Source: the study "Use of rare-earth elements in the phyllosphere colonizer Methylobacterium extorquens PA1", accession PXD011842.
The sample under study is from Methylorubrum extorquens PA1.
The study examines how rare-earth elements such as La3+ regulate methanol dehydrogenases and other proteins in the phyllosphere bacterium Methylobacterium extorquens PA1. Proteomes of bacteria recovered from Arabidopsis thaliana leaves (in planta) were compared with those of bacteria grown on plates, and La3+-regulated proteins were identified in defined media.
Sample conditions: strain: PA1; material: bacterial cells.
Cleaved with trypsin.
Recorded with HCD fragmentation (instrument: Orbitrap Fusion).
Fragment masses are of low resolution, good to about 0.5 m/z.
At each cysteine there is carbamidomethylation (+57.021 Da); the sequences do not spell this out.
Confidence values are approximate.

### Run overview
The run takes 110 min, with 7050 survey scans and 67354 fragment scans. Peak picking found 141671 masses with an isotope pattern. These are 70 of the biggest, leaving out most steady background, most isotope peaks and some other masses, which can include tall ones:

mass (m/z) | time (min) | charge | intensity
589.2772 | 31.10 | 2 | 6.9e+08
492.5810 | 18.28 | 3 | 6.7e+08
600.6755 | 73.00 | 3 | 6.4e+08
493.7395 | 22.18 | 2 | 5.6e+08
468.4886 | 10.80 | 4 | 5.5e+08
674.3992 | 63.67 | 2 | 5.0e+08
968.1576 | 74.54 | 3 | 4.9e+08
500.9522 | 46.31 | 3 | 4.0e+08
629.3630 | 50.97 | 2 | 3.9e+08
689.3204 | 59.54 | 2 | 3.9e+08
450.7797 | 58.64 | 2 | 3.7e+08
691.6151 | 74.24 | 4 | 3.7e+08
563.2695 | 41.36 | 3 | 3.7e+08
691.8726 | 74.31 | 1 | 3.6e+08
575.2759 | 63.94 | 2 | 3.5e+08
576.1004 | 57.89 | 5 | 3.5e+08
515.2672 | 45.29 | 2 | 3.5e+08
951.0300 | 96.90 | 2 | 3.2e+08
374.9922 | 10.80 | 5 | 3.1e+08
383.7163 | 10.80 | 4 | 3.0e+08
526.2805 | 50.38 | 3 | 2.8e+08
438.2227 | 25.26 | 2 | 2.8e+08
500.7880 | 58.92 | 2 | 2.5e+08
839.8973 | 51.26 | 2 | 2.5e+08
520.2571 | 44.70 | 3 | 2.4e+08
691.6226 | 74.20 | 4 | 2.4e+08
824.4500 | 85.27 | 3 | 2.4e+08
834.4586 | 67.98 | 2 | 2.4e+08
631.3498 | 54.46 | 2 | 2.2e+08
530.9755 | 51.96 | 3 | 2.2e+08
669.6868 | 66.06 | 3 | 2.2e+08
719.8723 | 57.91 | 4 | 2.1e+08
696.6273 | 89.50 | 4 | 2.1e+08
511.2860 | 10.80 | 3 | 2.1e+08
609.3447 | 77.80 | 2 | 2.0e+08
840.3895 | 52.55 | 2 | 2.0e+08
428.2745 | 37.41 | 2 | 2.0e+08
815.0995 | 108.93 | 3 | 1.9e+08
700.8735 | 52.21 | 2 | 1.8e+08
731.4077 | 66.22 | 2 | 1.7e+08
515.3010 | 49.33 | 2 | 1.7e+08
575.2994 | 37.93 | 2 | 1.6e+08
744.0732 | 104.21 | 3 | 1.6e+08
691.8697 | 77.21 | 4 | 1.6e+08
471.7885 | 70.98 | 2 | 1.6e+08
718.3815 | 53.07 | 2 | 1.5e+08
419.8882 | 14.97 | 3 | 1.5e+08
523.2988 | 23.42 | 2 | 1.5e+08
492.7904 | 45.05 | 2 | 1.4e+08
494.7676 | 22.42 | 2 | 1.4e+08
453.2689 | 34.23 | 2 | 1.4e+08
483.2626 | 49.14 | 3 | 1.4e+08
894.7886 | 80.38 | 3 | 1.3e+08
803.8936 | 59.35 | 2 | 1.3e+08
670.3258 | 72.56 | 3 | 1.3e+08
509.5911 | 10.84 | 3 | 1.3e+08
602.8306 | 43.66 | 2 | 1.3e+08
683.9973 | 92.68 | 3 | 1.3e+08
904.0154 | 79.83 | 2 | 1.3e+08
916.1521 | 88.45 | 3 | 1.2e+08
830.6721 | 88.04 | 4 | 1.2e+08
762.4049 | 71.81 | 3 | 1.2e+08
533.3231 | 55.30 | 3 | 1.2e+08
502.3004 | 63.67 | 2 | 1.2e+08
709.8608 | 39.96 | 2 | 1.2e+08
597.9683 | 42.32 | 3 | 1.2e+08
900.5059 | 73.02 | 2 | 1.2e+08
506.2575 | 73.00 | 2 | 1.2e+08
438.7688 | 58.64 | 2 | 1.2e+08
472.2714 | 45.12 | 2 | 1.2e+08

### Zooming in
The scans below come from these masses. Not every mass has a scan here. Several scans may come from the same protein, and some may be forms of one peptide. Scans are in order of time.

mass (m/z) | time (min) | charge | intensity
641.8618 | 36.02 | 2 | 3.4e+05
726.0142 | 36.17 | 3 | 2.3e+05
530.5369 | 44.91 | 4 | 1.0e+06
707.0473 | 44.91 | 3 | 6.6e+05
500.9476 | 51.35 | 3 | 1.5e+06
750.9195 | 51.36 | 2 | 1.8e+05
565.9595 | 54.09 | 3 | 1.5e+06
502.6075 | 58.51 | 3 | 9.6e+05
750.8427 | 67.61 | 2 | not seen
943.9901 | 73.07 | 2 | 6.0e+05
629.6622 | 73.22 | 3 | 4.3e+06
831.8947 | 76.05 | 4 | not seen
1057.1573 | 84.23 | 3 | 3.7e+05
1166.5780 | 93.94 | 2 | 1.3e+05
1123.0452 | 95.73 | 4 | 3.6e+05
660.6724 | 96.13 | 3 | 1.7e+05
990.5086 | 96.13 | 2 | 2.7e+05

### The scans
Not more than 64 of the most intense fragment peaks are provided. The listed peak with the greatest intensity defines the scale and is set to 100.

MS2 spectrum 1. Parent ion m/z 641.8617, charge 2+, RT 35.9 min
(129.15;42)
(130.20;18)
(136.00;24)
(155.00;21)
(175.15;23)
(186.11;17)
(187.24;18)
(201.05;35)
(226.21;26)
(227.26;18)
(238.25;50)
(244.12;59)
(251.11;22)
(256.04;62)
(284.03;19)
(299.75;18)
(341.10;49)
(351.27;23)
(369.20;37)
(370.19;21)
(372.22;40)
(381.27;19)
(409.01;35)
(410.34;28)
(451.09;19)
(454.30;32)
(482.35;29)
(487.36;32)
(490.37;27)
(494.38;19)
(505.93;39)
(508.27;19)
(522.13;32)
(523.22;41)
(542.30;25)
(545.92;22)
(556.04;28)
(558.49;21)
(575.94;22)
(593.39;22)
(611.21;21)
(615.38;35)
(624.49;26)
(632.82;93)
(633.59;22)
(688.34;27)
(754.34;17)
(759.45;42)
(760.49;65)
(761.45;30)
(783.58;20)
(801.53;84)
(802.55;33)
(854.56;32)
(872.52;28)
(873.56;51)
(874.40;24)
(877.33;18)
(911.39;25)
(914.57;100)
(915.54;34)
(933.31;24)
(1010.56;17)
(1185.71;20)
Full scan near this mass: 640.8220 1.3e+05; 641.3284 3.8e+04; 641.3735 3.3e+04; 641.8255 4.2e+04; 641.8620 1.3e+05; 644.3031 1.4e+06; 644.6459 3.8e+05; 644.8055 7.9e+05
Fragment assignments: no assignments
Assignment: no confident match

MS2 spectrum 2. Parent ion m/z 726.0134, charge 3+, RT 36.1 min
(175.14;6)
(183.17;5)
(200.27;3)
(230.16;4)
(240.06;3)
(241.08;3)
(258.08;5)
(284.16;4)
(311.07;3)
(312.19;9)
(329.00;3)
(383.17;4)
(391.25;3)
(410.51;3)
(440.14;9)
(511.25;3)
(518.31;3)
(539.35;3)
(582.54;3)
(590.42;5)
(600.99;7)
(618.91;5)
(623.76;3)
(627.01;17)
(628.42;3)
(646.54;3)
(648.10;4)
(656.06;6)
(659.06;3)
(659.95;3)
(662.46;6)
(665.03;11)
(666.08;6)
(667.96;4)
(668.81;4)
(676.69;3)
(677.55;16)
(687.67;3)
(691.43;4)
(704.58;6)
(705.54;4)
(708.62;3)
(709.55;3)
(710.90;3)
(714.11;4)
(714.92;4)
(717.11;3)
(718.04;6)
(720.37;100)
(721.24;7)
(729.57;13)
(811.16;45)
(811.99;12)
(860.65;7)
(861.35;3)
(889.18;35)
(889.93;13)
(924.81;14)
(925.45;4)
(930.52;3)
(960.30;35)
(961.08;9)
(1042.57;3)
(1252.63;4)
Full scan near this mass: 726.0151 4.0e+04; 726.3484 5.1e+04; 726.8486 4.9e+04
Fragment assignments:
- 175.14: y1 +R
- 391.25: y3 +SE
- 930.52: y8
- 600.99: y11²⁺ +GGR
- 665.03: y12²⁺ +Q
- 729.57: y13²⁺ +E
- 811.16: y14²⁺ +Y
- 860.65: y15²⁺ +V
- 889.18: y16²⁺ +G
- 924.81: y17²⁺ +A
- 960.30: y18²⁺ +A
- 258.08: b2 +QE
- 623.76: b12²⁺
- 677.55: y19-H2O³⁺
- 240.06: b2-H2O
- 311.07: b3-H2O
- 312.19: b3-NH3
- 383.17: b4-NH3
- 440.14: b5-NH3
- 539.35: b6-NH3
- 230.16: a2
- 720.37: parent-H2O³⁺
Assignment: QEAAGVYEQGGRPELAESER
Conf.: very high
Protein: Glutamyl-tRNA amidotransferase (BK022_14380, A0A1S1P4J9, Methylorubrum extorquens)

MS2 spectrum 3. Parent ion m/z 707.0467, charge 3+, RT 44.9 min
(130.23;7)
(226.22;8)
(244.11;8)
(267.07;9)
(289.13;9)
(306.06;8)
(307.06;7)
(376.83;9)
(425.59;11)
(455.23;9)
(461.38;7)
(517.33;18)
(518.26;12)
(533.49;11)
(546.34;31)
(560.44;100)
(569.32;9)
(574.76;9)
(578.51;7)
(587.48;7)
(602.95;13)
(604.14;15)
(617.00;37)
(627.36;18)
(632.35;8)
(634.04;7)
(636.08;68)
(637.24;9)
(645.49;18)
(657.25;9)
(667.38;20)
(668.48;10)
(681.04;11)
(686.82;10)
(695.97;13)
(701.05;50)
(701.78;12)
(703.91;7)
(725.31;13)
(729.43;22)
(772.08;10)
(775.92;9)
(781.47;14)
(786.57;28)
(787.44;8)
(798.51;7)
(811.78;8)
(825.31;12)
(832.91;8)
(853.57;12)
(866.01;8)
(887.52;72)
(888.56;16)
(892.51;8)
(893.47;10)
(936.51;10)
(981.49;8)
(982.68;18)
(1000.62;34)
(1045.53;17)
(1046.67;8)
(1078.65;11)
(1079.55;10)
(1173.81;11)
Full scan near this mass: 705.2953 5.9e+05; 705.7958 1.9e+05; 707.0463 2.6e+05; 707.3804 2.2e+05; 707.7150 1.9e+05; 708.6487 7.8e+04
Fragment assignments:
- 517.33: y5
- 632.35: y6 +D
- 729.43: y7 +P
- 786.57: y8 +G
- 887.52: y9 +T
- 1000.62: y10 +L
- 634.04: y12²⁺ +EH
- 775.92: y15²⁺ +VGQ
- 853.57: b8
- 560.44: b10²⁺ +EH
- 617.00: b11²⁺ +L
- 667.38: b12²⁺ +T
- 695.97: b13²⁺ +G
- 866.01: b17²⁺
- 569.32: b5 or y11²⁺
- 701.05: parent-H2O³⁺
- 787.44: y8 13C
- 888.56: y9 13C
Assignment: RLAEVVGQEHLTGPDGALTR
Conf.: very high
Protein: Replication-associated recombination protein A (rarA, A0A2N9AH29, Methylorubrum extorquens)

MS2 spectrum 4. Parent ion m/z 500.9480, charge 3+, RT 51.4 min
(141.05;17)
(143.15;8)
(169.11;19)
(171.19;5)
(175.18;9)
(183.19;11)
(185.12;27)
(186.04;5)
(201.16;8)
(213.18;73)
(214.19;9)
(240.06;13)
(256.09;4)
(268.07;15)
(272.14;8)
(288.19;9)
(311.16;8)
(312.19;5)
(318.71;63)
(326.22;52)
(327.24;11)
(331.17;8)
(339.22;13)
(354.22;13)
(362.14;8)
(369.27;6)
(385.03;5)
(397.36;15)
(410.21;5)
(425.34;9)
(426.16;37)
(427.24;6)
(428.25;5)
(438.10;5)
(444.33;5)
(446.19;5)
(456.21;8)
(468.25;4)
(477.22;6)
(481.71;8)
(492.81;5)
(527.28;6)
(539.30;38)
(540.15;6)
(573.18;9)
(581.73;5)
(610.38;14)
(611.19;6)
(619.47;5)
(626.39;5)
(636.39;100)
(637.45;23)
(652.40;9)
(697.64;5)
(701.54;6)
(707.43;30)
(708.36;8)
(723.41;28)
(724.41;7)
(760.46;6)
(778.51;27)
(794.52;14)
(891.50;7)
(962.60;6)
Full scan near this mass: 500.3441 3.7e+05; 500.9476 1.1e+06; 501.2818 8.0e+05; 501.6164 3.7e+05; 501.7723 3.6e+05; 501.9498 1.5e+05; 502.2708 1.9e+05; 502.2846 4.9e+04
Fragment assignments:
- 175.18: y1 +R
- 369.27: y3 +HG
- 185.12: y3²⁺
- 426.16: y4 +G
- 636.39: y6 +PL
- 318.71: y6²⁺
- 707.43: y7 +A
- 354.22: y7²⁺
- 778.51: y8 +A
- 891.50: y9 +L
- 446.19: y9²⁺
- 169.11: b2 +AP
- 240.06: b3 +A
- 339.22: b4 +V
- 410.21: b5 +A
- 610.38: b7 +EA
- 723.41: b8 +L
- 794.52: b9 +A
- 626.39: b14-H2O²⁺
- 141.05: a2
- 481.71: y10²⁺ or b11²⁺
- 539.30: y5 or b6
- 427.24: y4 13C
- 611.19: b7 13C
- 637.45: y6 13C
- 708.36: y7 13C
- 724.41: b8 13C
Assignment: APAVAEALAAPLGHGR
Conf.: very high
Protein: 23S rRNA (Uracil-5-)-methyltransferase (rumA, A0A2N9AK84, Methylorubrum extorquens)

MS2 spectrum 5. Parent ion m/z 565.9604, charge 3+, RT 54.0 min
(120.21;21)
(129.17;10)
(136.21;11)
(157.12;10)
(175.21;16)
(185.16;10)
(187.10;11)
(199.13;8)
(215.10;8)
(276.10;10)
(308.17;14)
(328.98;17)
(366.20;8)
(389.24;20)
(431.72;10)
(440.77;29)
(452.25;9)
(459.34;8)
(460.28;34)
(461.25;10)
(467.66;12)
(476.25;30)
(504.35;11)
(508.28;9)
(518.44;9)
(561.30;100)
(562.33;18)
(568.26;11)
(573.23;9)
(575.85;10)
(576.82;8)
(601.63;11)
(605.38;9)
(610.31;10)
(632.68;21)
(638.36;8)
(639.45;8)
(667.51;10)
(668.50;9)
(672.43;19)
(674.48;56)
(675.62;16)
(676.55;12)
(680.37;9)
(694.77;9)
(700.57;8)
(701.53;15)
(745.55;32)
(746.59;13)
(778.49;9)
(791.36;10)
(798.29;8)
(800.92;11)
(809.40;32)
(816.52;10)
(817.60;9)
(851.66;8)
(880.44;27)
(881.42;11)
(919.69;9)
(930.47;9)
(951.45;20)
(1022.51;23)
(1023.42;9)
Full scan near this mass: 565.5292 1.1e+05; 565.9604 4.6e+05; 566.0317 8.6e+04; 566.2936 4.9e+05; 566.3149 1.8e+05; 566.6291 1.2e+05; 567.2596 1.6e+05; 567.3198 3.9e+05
Fragment assignments:
- 175.21: y1 +R
- 276.10: y2 +T
- 389.24: y3 +L
- 460.28: y4 +A
- 561.30: y5 +T
- 674.48: y6 +I
- 745.55: y7 +A
- 816.52: y8 +A
- 366.20: b3 +EVH
- 508.28: b5 +AA
- 680.37: b7 +DG
- 809.40: b8 +E
- 880.44: b9 +A
- 440.77: b9²⁺
- 951.45: b10 +A
- 476.25: b10²⁺
- 1022.51: b11 +A
- 568.26: b12²⁺ +I
- 157.12: y1-H2O
- 791.36: b8-H2O
- 431.72: b9-H2O²⁺
- 461.25: y4 13C
- 562.33: y5 13C
- 675.62: y6 13C
- 746.59: y7 13C
- 881.42: b9 13C
- 1023.42: b11 13C
Assignment: EVHAADGEAAAITALTR
Conf.: very high
Protein: 23S rRNA (Uracil-5-)-methyltransferase (rumA, A0A2N9AK84, Methylorubrum extorquens)

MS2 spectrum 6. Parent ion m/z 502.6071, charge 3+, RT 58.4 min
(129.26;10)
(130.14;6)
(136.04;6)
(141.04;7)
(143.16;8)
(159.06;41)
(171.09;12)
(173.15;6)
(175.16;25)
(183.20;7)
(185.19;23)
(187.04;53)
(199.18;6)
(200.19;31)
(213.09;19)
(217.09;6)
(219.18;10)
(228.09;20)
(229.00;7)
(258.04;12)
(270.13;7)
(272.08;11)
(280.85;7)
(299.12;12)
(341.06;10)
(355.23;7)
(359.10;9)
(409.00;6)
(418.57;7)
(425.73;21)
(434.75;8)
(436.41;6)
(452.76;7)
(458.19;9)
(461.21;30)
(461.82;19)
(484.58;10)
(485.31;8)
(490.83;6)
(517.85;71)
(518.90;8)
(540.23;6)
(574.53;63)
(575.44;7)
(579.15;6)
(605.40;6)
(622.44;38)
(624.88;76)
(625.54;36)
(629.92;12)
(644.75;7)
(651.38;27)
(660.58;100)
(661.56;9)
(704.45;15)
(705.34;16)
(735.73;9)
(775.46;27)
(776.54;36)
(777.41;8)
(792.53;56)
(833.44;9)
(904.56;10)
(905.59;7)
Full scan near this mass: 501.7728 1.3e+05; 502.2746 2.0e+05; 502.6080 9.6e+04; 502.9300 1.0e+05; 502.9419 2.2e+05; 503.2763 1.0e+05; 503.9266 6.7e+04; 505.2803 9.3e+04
Fragment assignments:
- 175.16: y1 +R
- 425.73: y7²⁺
- 461.21: y8²⁺ +A
- 517.85: y9²⁺ +I
- 574.53: y10²⁺ +L
- 624.88: y11²⁺ +T
- 660.58: y12²⁺ +A
- 187.04: b2 +DA
- 258.04: b3 +A
- 359.10: b4 +T
- 775.46: y6-H2O
- 833.44: y7-NH3
- 651.38: y12-H2O²⁺
- 341.06: b4-H2O
- 159.06: a2
- 136.04: immonium Y
Assignment: DAATLIAGGYRLER
Conf.: very high
Protein: 23S rRNA (Uracil-5-)-methyltransferase (rumA, A0A2N9AK84, Methylorubrum extorquens)

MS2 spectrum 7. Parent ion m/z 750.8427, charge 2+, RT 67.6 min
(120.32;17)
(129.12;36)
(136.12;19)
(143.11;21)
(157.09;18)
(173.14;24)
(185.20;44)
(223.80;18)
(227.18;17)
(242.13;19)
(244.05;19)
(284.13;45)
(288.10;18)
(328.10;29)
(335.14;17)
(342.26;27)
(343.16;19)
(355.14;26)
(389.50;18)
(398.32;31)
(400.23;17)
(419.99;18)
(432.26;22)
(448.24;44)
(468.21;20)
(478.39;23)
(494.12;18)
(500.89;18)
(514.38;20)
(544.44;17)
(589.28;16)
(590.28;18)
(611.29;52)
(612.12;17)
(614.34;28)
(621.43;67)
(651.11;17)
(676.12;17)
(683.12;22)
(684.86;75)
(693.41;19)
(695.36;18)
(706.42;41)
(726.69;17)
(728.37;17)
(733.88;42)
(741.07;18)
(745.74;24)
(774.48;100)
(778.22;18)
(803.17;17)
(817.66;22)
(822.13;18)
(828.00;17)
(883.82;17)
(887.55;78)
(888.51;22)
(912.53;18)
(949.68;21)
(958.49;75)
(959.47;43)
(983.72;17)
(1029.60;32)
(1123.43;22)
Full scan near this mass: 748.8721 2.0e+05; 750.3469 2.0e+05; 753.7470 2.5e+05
Fragment assignments:
- 335.14: y2 +CR
- 448.24: y3 +L
- 611.29: y4 +Y
- 774.48: y5 +Y
- 887.55: y6 +L
- 958.49: y7 +A
- 1029.60: y8 +A
- 621.43: y10²⁺ +PD
- 614.34: b7
- 157.09: y1-H2O
- 242.13: b3-H2O
- 136.12: immonium Y
- 612.12: y4 13C
- 888.51: y6 13C
- 959.47: y7 13C
Assignment: GSDPDAALYYLCR
Conf.: very high
Protein: Replication-associated recombination protein A (rarA, A0A2N9AH29, Methylorubrum extorquens)

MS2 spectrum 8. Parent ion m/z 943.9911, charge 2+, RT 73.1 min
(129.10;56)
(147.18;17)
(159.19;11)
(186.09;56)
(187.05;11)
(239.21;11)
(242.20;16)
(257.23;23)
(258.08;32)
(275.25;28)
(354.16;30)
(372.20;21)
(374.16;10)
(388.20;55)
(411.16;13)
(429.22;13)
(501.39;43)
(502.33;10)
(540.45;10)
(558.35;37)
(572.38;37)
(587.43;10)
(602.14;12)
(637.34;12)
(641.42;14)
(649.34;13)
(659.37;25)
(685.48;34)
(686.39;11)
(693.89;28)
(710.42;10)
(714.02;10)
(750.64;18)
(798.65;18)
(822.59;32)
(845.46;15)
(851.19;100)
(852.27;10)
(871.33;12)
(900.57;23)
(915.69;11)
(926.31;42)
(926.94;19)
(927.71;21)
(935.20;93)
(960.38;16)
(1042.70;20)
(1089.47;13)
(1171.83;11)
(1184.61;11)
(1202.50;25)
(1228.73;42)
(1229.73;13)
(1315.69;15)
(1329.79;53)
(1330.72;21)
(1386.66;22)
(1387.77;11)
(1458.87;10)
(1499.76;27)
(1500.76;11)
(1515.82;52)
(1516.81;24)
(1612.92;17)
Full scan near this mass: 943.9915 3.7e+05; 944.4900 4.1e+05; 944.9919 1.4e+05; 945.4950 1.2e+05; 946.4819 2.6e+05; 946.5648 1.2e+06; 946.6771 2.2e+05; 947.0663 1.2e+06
Fragment assignments:
- 147.18: y1 +K
- 275.25: y2 +Q
- 388.20: y3 +L
- 501.39: y4 +L
- 572.38: y5 +A
- 685.48: y6 +L
- 798.65: y7 +I
- 927.71: y8 +E
- 1042.70: y9 +D
- 1171.83: y10 +E
- 1228.73: y11 +G
- 1329.79: y12 +T
- 1458.87: y13 +E
- 1515.82: y14 +G
- 822.59: y15²⁺ +K
- 851.19: y16²⁺ +G
- 915.69: y17²⁺ +E
- 372.20: b4
- 429.22: b5 +G
- 558.35: b6 +E
- 659.37: b7 +T
- 845.46: b9 +GE
- 960.38: b10 +D
- 1089.47: b11 +E
- 1202.50: b12 +I
- 1315.69: b13 +L
- 1386.66: b14 +A
- 693.89: b14²⁺
- 1499.76: b15 +L
- 750.64: b15²⁺
- 1612.92: b16 +L
- 129.10: y1-H2O
- 257.23: y2-H2O
- 354.16: b4-H2O
- 411.16: b5-H2O
- 641.42: b7-H2O
- 1184.61: b12-H2O
- 159.19: a2
- 935.20: parent-H2O²⁺
- 502.33: y4 13C
- 686.39: y6 13C
- 1229.73: y11 13C
- 1330.72: y12 13C
- 1387.77: b14 13C
- 1500.76: b15 13C
- 1516.81: y14 13C
Assignment: GEGKGETGEDEILALLQK
Conf.: very high
Protein: Glutamyl-tRNA amidotransferase (BK022_14380, A0A1S1P4J9, Methylorubrum extorquens)

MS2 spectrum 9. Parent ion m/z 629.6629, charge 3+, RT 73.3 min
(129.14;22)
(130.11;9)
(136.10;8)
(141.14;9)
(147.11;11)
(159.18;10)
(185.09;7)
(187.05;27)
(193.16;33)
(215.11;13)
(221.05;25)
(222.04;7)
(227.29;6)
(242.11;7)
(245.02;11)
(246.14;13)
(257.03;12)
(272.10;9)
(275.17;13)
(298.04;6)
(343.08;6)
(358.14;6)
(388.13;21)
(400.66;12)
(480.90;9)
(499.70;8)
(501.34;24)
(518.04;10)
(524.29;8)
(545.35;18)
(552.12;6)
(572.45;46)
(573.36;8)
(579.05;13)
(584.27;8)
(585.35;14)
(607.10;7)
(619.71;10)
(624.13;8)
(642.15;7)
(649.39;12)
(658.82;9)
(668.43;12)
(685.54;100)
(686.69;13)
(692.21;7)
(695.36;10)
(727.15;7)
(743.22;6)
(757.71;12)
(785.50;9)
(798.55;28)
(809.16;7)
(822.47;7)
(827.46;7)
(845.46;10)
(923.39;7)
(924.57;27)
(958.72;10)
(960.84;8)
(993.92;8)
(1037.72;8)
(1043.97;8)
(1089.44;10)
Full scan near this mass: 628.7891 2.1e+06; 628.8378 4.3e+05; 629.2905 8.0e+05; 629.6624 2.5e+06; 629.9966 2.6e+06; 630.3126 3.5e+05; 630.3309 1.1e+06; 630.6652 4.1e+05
The same neutral mass as scan 8, at another charge and at about the same time. Shared peaks include scan 8's y1, y2, y3, y4, y5, y6, y7 and y15²⁺.
Fragment assignments:
- 147.11: y1 +K
- 275.17: y2 +Q
- 388.13: y3 +L
- 501.34: y4 +L
- 572.45: y5 +A
- 685.54: y6 +L
- 798.55: y7 +I
- 822.47: y15²⁺
- 187.05: b2 +GE
- 215.11: b5²⁺ +GKG
- 845.46: b9
- 480.90: b10²⁺ +D
- 1089.44: b11 +E
- 545.35: b11²⁺
- 129.14: y1-H2O
- 668.43: y6-NH3
- 649.39: b13-H2O²⁺
- 573.36: y5 13C
- 686.69: y6 13C
Assignment: GEGKGETGEDEILALLQK
Conf.: very high
Protein: Glutamyl-tRNA amidotransferase (BK022_14380, A0A1S1P4J9, Methylorubrum extorquens)

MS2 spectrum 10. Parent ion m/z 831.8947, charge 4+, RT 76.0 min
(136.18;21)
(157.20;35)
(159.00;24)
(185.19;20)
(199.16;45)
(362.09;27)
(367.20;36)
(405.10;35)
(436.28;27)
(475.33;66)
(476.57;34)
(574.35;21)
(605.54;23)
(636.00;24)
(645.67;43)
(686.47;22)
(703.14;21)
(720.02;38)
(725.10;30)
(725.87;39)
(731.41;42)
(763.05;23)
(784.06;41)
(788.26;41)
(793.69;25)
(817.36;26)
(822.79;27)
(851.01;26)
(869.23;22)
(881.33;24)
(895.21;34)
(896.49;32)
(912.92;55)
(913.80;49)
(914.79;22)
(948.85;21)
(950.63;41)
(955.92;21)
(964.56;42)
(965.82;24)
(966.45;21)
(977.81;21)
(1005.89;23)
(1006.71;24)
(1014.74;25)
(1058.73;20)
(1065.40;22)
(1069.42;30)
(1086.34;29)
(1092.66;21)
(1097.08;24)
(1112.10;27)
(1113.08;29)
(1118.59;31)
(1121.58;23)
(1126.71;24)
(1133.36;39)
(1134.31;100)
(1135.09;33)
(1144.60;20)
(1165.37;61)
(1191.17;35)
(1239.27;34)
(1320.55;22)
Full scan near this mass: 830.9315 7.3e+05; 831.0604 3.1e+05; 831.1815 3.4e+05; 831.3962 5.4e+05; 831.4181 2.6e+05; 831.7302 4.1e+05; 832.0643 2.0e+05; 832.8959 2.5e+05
Fragment assignments:
- 475.33: y7²⁺
- 720.02: y12²⁺
- 784.06: y13²⁺ +Q
- 869.23: y15²⁺ +AV
- 948.85: y16²⁺ +C
- 977.81: y17²⁺ +G
- 1005.89: y18²⁺ +G
- 1086.34: y19²⁺ +C
- 1121.58: y20²⁺ +A
- 1165.37: y21²⁺ +S
- 1320.55: y23²⁺ +YF
- 912.92: y24³⁺ +P
- 966.45: y25³⁺ +C
- 185.19: b2 +IA
- 1069.42: b19²⁺
- 157.20: a2 or y1-H2O
- 686.47: b6 or b12²⁺
- 1065.40: b9-H2O or y28-H2O³⁺
- 136.18: immonium Y
- 159.00: immonium W
Assignment: IAPFCPYFSACGGCAVQHLAPAPYAEWKR
Conf.: very high
Protein: 23S rRNA (Uracil-5-)-methyltransferase (rumA, A0A2N9AK84, Methylorubrum extorquens)

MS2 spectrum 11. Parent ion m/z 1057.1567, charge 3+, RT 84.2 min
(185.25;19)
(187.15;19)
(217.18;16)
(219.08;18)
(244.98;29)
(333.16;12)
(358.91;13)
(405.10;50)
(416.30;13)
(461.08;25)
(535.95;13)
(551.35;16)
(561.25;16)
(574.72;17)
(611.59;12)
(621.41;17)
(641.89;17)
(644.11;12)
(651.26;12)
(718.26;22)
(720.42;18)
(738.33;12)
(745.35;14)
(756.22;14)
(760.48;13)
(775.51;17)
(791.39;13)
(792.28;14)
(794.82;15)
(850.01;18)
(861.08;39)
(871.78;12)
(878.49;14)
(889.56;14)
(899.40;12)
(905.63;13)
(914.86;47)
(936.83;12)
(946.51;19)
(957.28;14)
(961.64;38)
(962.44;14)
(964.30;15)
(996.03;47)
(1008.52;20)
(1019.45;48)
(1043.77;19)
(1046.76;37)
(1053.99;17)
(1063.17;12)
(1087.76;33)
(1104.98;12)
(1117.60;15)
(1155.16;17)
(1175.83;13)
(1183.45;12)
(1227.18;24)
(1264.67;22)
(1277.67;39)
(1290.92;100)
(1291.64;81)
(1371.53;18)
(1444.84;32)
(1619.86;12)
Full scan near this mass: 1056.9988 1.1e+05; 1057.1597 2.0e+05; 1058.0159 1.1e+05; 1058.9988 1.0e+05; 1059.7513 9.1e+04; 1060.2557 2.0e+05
Fragment assignments:
- 333.16: y2 +WK
- 961.64: y8
- 641.89: y11²⁺ +HLA
- 791.39: y14²⁺ +AVQ
- 899.40: y16²⁺ +GC
- 1043.77: y19²⁺ +ACG
- 1290.92: y23²⁺
- 861.08: y23³⁺
- 1019.45: y27³⁺
- 185.25: b2 +IA
- 1371.53: b12
- 794.82: b14²⁺ +GC
- 1104.98: b20²⁺
- 1264.67: y11-H2O
Assignment: IAPFCPYFSACGGCAVQHLAPAPYAEWK isolated at M+1
Conf.: very low
Not ruled out: IAPFCPYFSACGGCAVQ[Deamidated]HLAPAPYAEWK, very low
Either deamidation, or the instrument picked a heavier isotope.
Protein: 23S rRNA (Uracil-5-)-methyltransferase (rumA, A0A2N9AK84, Methylorubrum extorquens), if the peptide is right

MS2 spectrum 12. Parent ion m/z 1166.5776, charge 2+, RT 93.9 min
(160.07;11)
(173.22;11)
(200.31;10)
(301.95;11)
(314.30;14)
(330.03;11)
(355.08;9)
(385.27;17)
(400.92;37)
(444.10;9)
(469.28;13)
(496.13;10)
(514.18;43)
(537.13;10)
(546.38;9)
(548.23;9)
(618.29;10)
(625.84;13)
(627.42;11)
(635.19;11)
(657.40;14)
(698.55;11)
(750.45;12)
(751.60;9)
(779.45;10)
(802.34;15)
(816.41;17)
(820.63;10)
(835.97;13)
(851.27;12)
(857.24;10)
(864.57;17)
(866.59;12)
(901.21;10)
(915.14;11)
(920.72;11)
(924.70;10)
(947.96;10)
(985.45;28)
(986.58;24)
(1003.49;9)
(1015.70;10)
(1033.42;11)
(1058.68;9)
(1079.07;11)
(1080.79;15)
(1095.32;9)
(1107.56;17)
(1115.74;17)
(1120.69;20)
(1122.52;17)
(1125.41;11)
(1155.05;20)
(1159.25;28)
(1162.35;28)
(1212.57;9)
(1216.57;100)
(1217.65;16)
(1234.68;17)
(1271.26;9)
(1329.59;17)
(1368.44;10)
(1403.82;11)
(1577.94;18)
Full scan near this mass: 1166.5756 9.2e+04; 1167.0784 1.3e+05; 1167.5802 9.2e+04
Fragment assignments:
- 635.19: y5
- 750.45: y6 +D
- 1216.57: y10
- 1329.59: y11 +L
- 1577.94: y13 +TF
- 400.92: b4
- 514.18: b5 +I
- 627.42: b6 +I
- 1003.49: b9 +QTF
- 618.29: y5-NH3
- 496.13: b5-H2O
- 985.45: b9-H2O
- 173.22: a2
- 1217.65: y10 13C
Assignment: AEAEIIQTFLPQQLDEAEMR
Conf.: high
Protein: Glutamyl-tRNA amidotransferase (BK022_14380, A0A1S1P4J9, Methylorubrum extorquens)

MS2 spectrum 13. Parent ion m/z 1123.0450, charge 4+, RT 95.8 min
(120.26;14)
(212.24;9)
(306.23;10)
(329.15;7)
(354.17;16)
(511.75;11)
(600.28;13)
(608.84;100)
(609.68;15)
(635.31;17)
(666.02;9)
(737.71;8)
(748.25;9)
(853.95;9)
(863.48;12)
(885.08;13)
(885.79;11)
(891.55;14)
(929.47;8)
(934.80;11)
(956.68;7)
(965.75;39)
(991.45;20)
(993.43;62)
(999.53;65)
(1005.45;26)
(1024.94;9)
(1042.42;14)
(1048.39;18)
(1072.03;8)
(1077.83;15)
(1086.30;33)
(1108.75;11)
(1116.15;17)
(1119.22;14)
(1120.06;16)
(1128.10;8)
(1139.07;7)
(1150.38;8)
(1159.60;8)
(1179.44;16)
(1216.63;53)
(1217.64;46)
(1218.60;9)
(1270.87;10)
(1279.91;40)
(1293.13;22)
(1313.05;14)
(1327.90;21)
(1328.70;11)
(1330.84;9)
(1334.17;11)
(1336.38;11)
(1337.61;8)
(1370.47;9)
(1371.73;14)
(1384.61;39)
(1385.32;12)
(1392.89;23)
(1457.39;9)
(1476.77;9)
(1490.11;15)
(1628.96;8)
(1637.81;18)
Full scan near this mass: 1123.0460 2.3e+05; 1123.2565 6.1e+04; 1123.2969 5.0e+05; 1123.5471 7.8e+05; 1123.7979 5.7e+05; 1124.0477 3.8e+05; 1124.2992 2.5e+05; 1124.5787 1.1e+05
Fragment assignments:
- 306.23: y2 +MR
- 635.31: y5 +EAE
- 863.48: y7 +LD
- 991.45: y8 +Q
- 1216.63: y10 +PQ
- 608.84: y10²⁺
- 1476.77: y12 +FL
- 329.15: b3 +QEA
- 1179.44: b22²⁺
- 1279.91: b24²⁺ +AE
- 1336.38: b25²⁺ +I
- 1392.89: b26²⁺ +I
- 1128.10: y29-H2O³⁺
- 1270.87: b24-H2O²⁺
- 1005.45: b28³⁺ or a10
- 120.26: immonium F
- 1217.64: y10 13C
Assignment: QEAAGVYEQGGRPELAESERAEAEIIQTFLPQQLDEAEMR
Conf.: high
Protein: Glutamyl-tRNA amidotransferase (BK022_14380, A0A1S1P4J9, Methylorubrum extorquens)

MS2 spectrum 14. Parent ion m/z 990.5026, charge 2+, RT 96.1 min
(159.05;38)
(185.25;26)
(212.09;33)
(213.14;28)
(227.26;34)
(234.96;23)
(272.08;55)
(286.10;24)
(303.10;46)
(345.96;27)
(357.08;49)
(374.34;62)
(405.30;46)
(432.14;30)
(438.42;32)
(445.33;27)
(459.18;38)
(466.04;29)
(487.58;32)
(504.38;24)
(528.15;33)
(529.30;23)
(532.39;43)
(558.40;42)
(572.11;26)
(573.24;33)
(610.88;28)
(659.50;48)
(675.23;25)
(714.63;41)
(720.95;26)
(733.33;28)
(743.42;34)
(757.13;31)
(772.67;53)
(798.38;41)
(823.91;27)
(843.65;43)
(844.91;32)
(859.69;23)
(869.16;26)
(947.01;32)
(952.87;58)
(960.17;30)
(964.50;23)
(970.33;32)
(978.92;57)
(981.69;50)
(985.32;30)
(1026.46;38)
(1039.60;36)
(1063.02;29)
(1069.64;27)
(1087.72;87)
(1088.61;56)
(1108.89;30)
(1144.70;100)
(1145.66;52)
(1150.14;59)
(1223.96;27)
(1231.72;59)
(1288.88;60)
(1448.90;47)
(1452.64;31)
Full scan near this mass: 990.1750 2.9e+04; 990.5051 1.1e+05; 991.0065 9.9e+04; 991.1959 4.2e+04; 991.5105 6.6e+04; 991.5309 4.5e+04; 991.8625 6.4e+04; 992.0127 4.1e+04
Fragment assignments:
- 303.10: y3 +GAR
- 374.34: y4 +A
- 445.33: y5 +A
- 558.40: y6 +L
- 659.50: y7 +T
- 772.67: y8 +L
- 843.65: y9 +A
- 1087.72: y11 +PF
- 1144.70: y12 +G
- 573.24: y12²⁺
- 1231.72: y13 +S
- 1288.88: y14 +G
- 1448.90: y15 +C
- 272.08: b3 +VGD
- 532.39: b5 +LF
- 1069.64: y11-H2O
- 504.38: a5
- 981.69: parent-H2O²⁺
- 1088.61: y11 13C
- 1145.66: y12 13C
Assignment: VGDLFCGSGPFALTLAAGAR
Conf.: very high
Protein: 23S rRNA (Uracil-5-)-methyltransferase (rumA, A0A2N9AK84, Methylorubrum extorquens)

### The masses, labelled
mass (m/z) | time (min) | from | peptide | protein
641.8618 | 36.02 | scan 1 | no label | -
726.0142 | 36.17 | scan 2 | QEAAGVYEQGGRPELAESER | Glutamyl-tRNA amidotransferase (A0A1S1P4J9)
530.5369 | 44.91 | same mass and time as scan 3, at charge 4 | RLAEVVGQEHLTGPDGALTR | rarA
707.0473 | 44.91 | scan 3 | RLAEVVGQEHLTGPDGALTR | rarA
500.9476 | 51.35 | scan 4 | APAVAEALAAPLGHGR | rumA
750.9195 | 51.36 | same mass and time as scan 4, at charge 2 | APAVAEALAAPLGHGR | rumA
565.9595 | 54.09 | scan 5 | EVHAADGEAAAITALTR | rumA
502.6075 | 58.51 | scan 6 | DAATLIAGGYRLER | rumA
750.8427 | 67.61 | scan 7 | GSDPDAALYYLCR | rarA
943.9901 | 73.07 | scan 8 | GEGKGETGEDEILALLQK | Glutamyl-tRNA amidotransferase (A0A1S1P4J9)
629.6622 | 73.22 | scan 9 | GEGKGETGEDEILALLQK | Glutamyl-tRNA amidotransferase (A0A1S1P4J9)
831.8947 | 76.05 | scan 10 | IAPFCPYFSACGGCAVQHLAPAPYAEWKR | rumA
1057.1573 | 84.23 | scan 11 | IAPFCPYFSACGGCAVQHLAPAPYAEWK isolated at M+1 (only a guess) | rumA, if the peptide is right
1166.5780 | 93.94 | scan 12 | AEAEIIQTFLPQQLDEAEMR | Glutamyl-tRNA amidotransferase (A0A1S1P4J9)
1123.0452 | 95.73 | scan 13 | QEAAGVYEQGGRPELAESERAEAEIIQTFLPQQLDEAEMR | Glutamyl-tRNA amidotransferase (A0A1S1P4J9)
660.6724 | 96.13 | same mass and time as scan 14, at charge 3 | VGDLFCGSGPFALTLAAGAR | rumA
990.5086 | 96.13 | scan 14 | VGDLFCGSGPFALTLAAGAR | rumA

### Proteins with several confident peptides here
- Scans 2, 8, 9, 12 and 13: 4 peptides of Glutamyl-tRNA amidotransferase (BK022_14380, A0A1S1P4J9, Methylorubrum extorquens). These scans cover residues 41-58 and 64-103 of its 152 residues.
- Scans 3 and 7: 2 peptides of Replication-associated recombination protein A (rarA, A0A2N9AH29, Methylorubrum extorquens). These scans cover residues 31-50 and 266-278 of its 442 residues.
- Scans 4, 5, 6, 10 and 14: 5 peptides of 23S rRNA (Uracil-5-)-methyltransferase (rumA, A0A2N9AK84, Methylorubrum extorquens). These scans cover residues 63-91, 160-175, 277-313 and 384-397 of its 431 residues. Scan 11 may belong here too.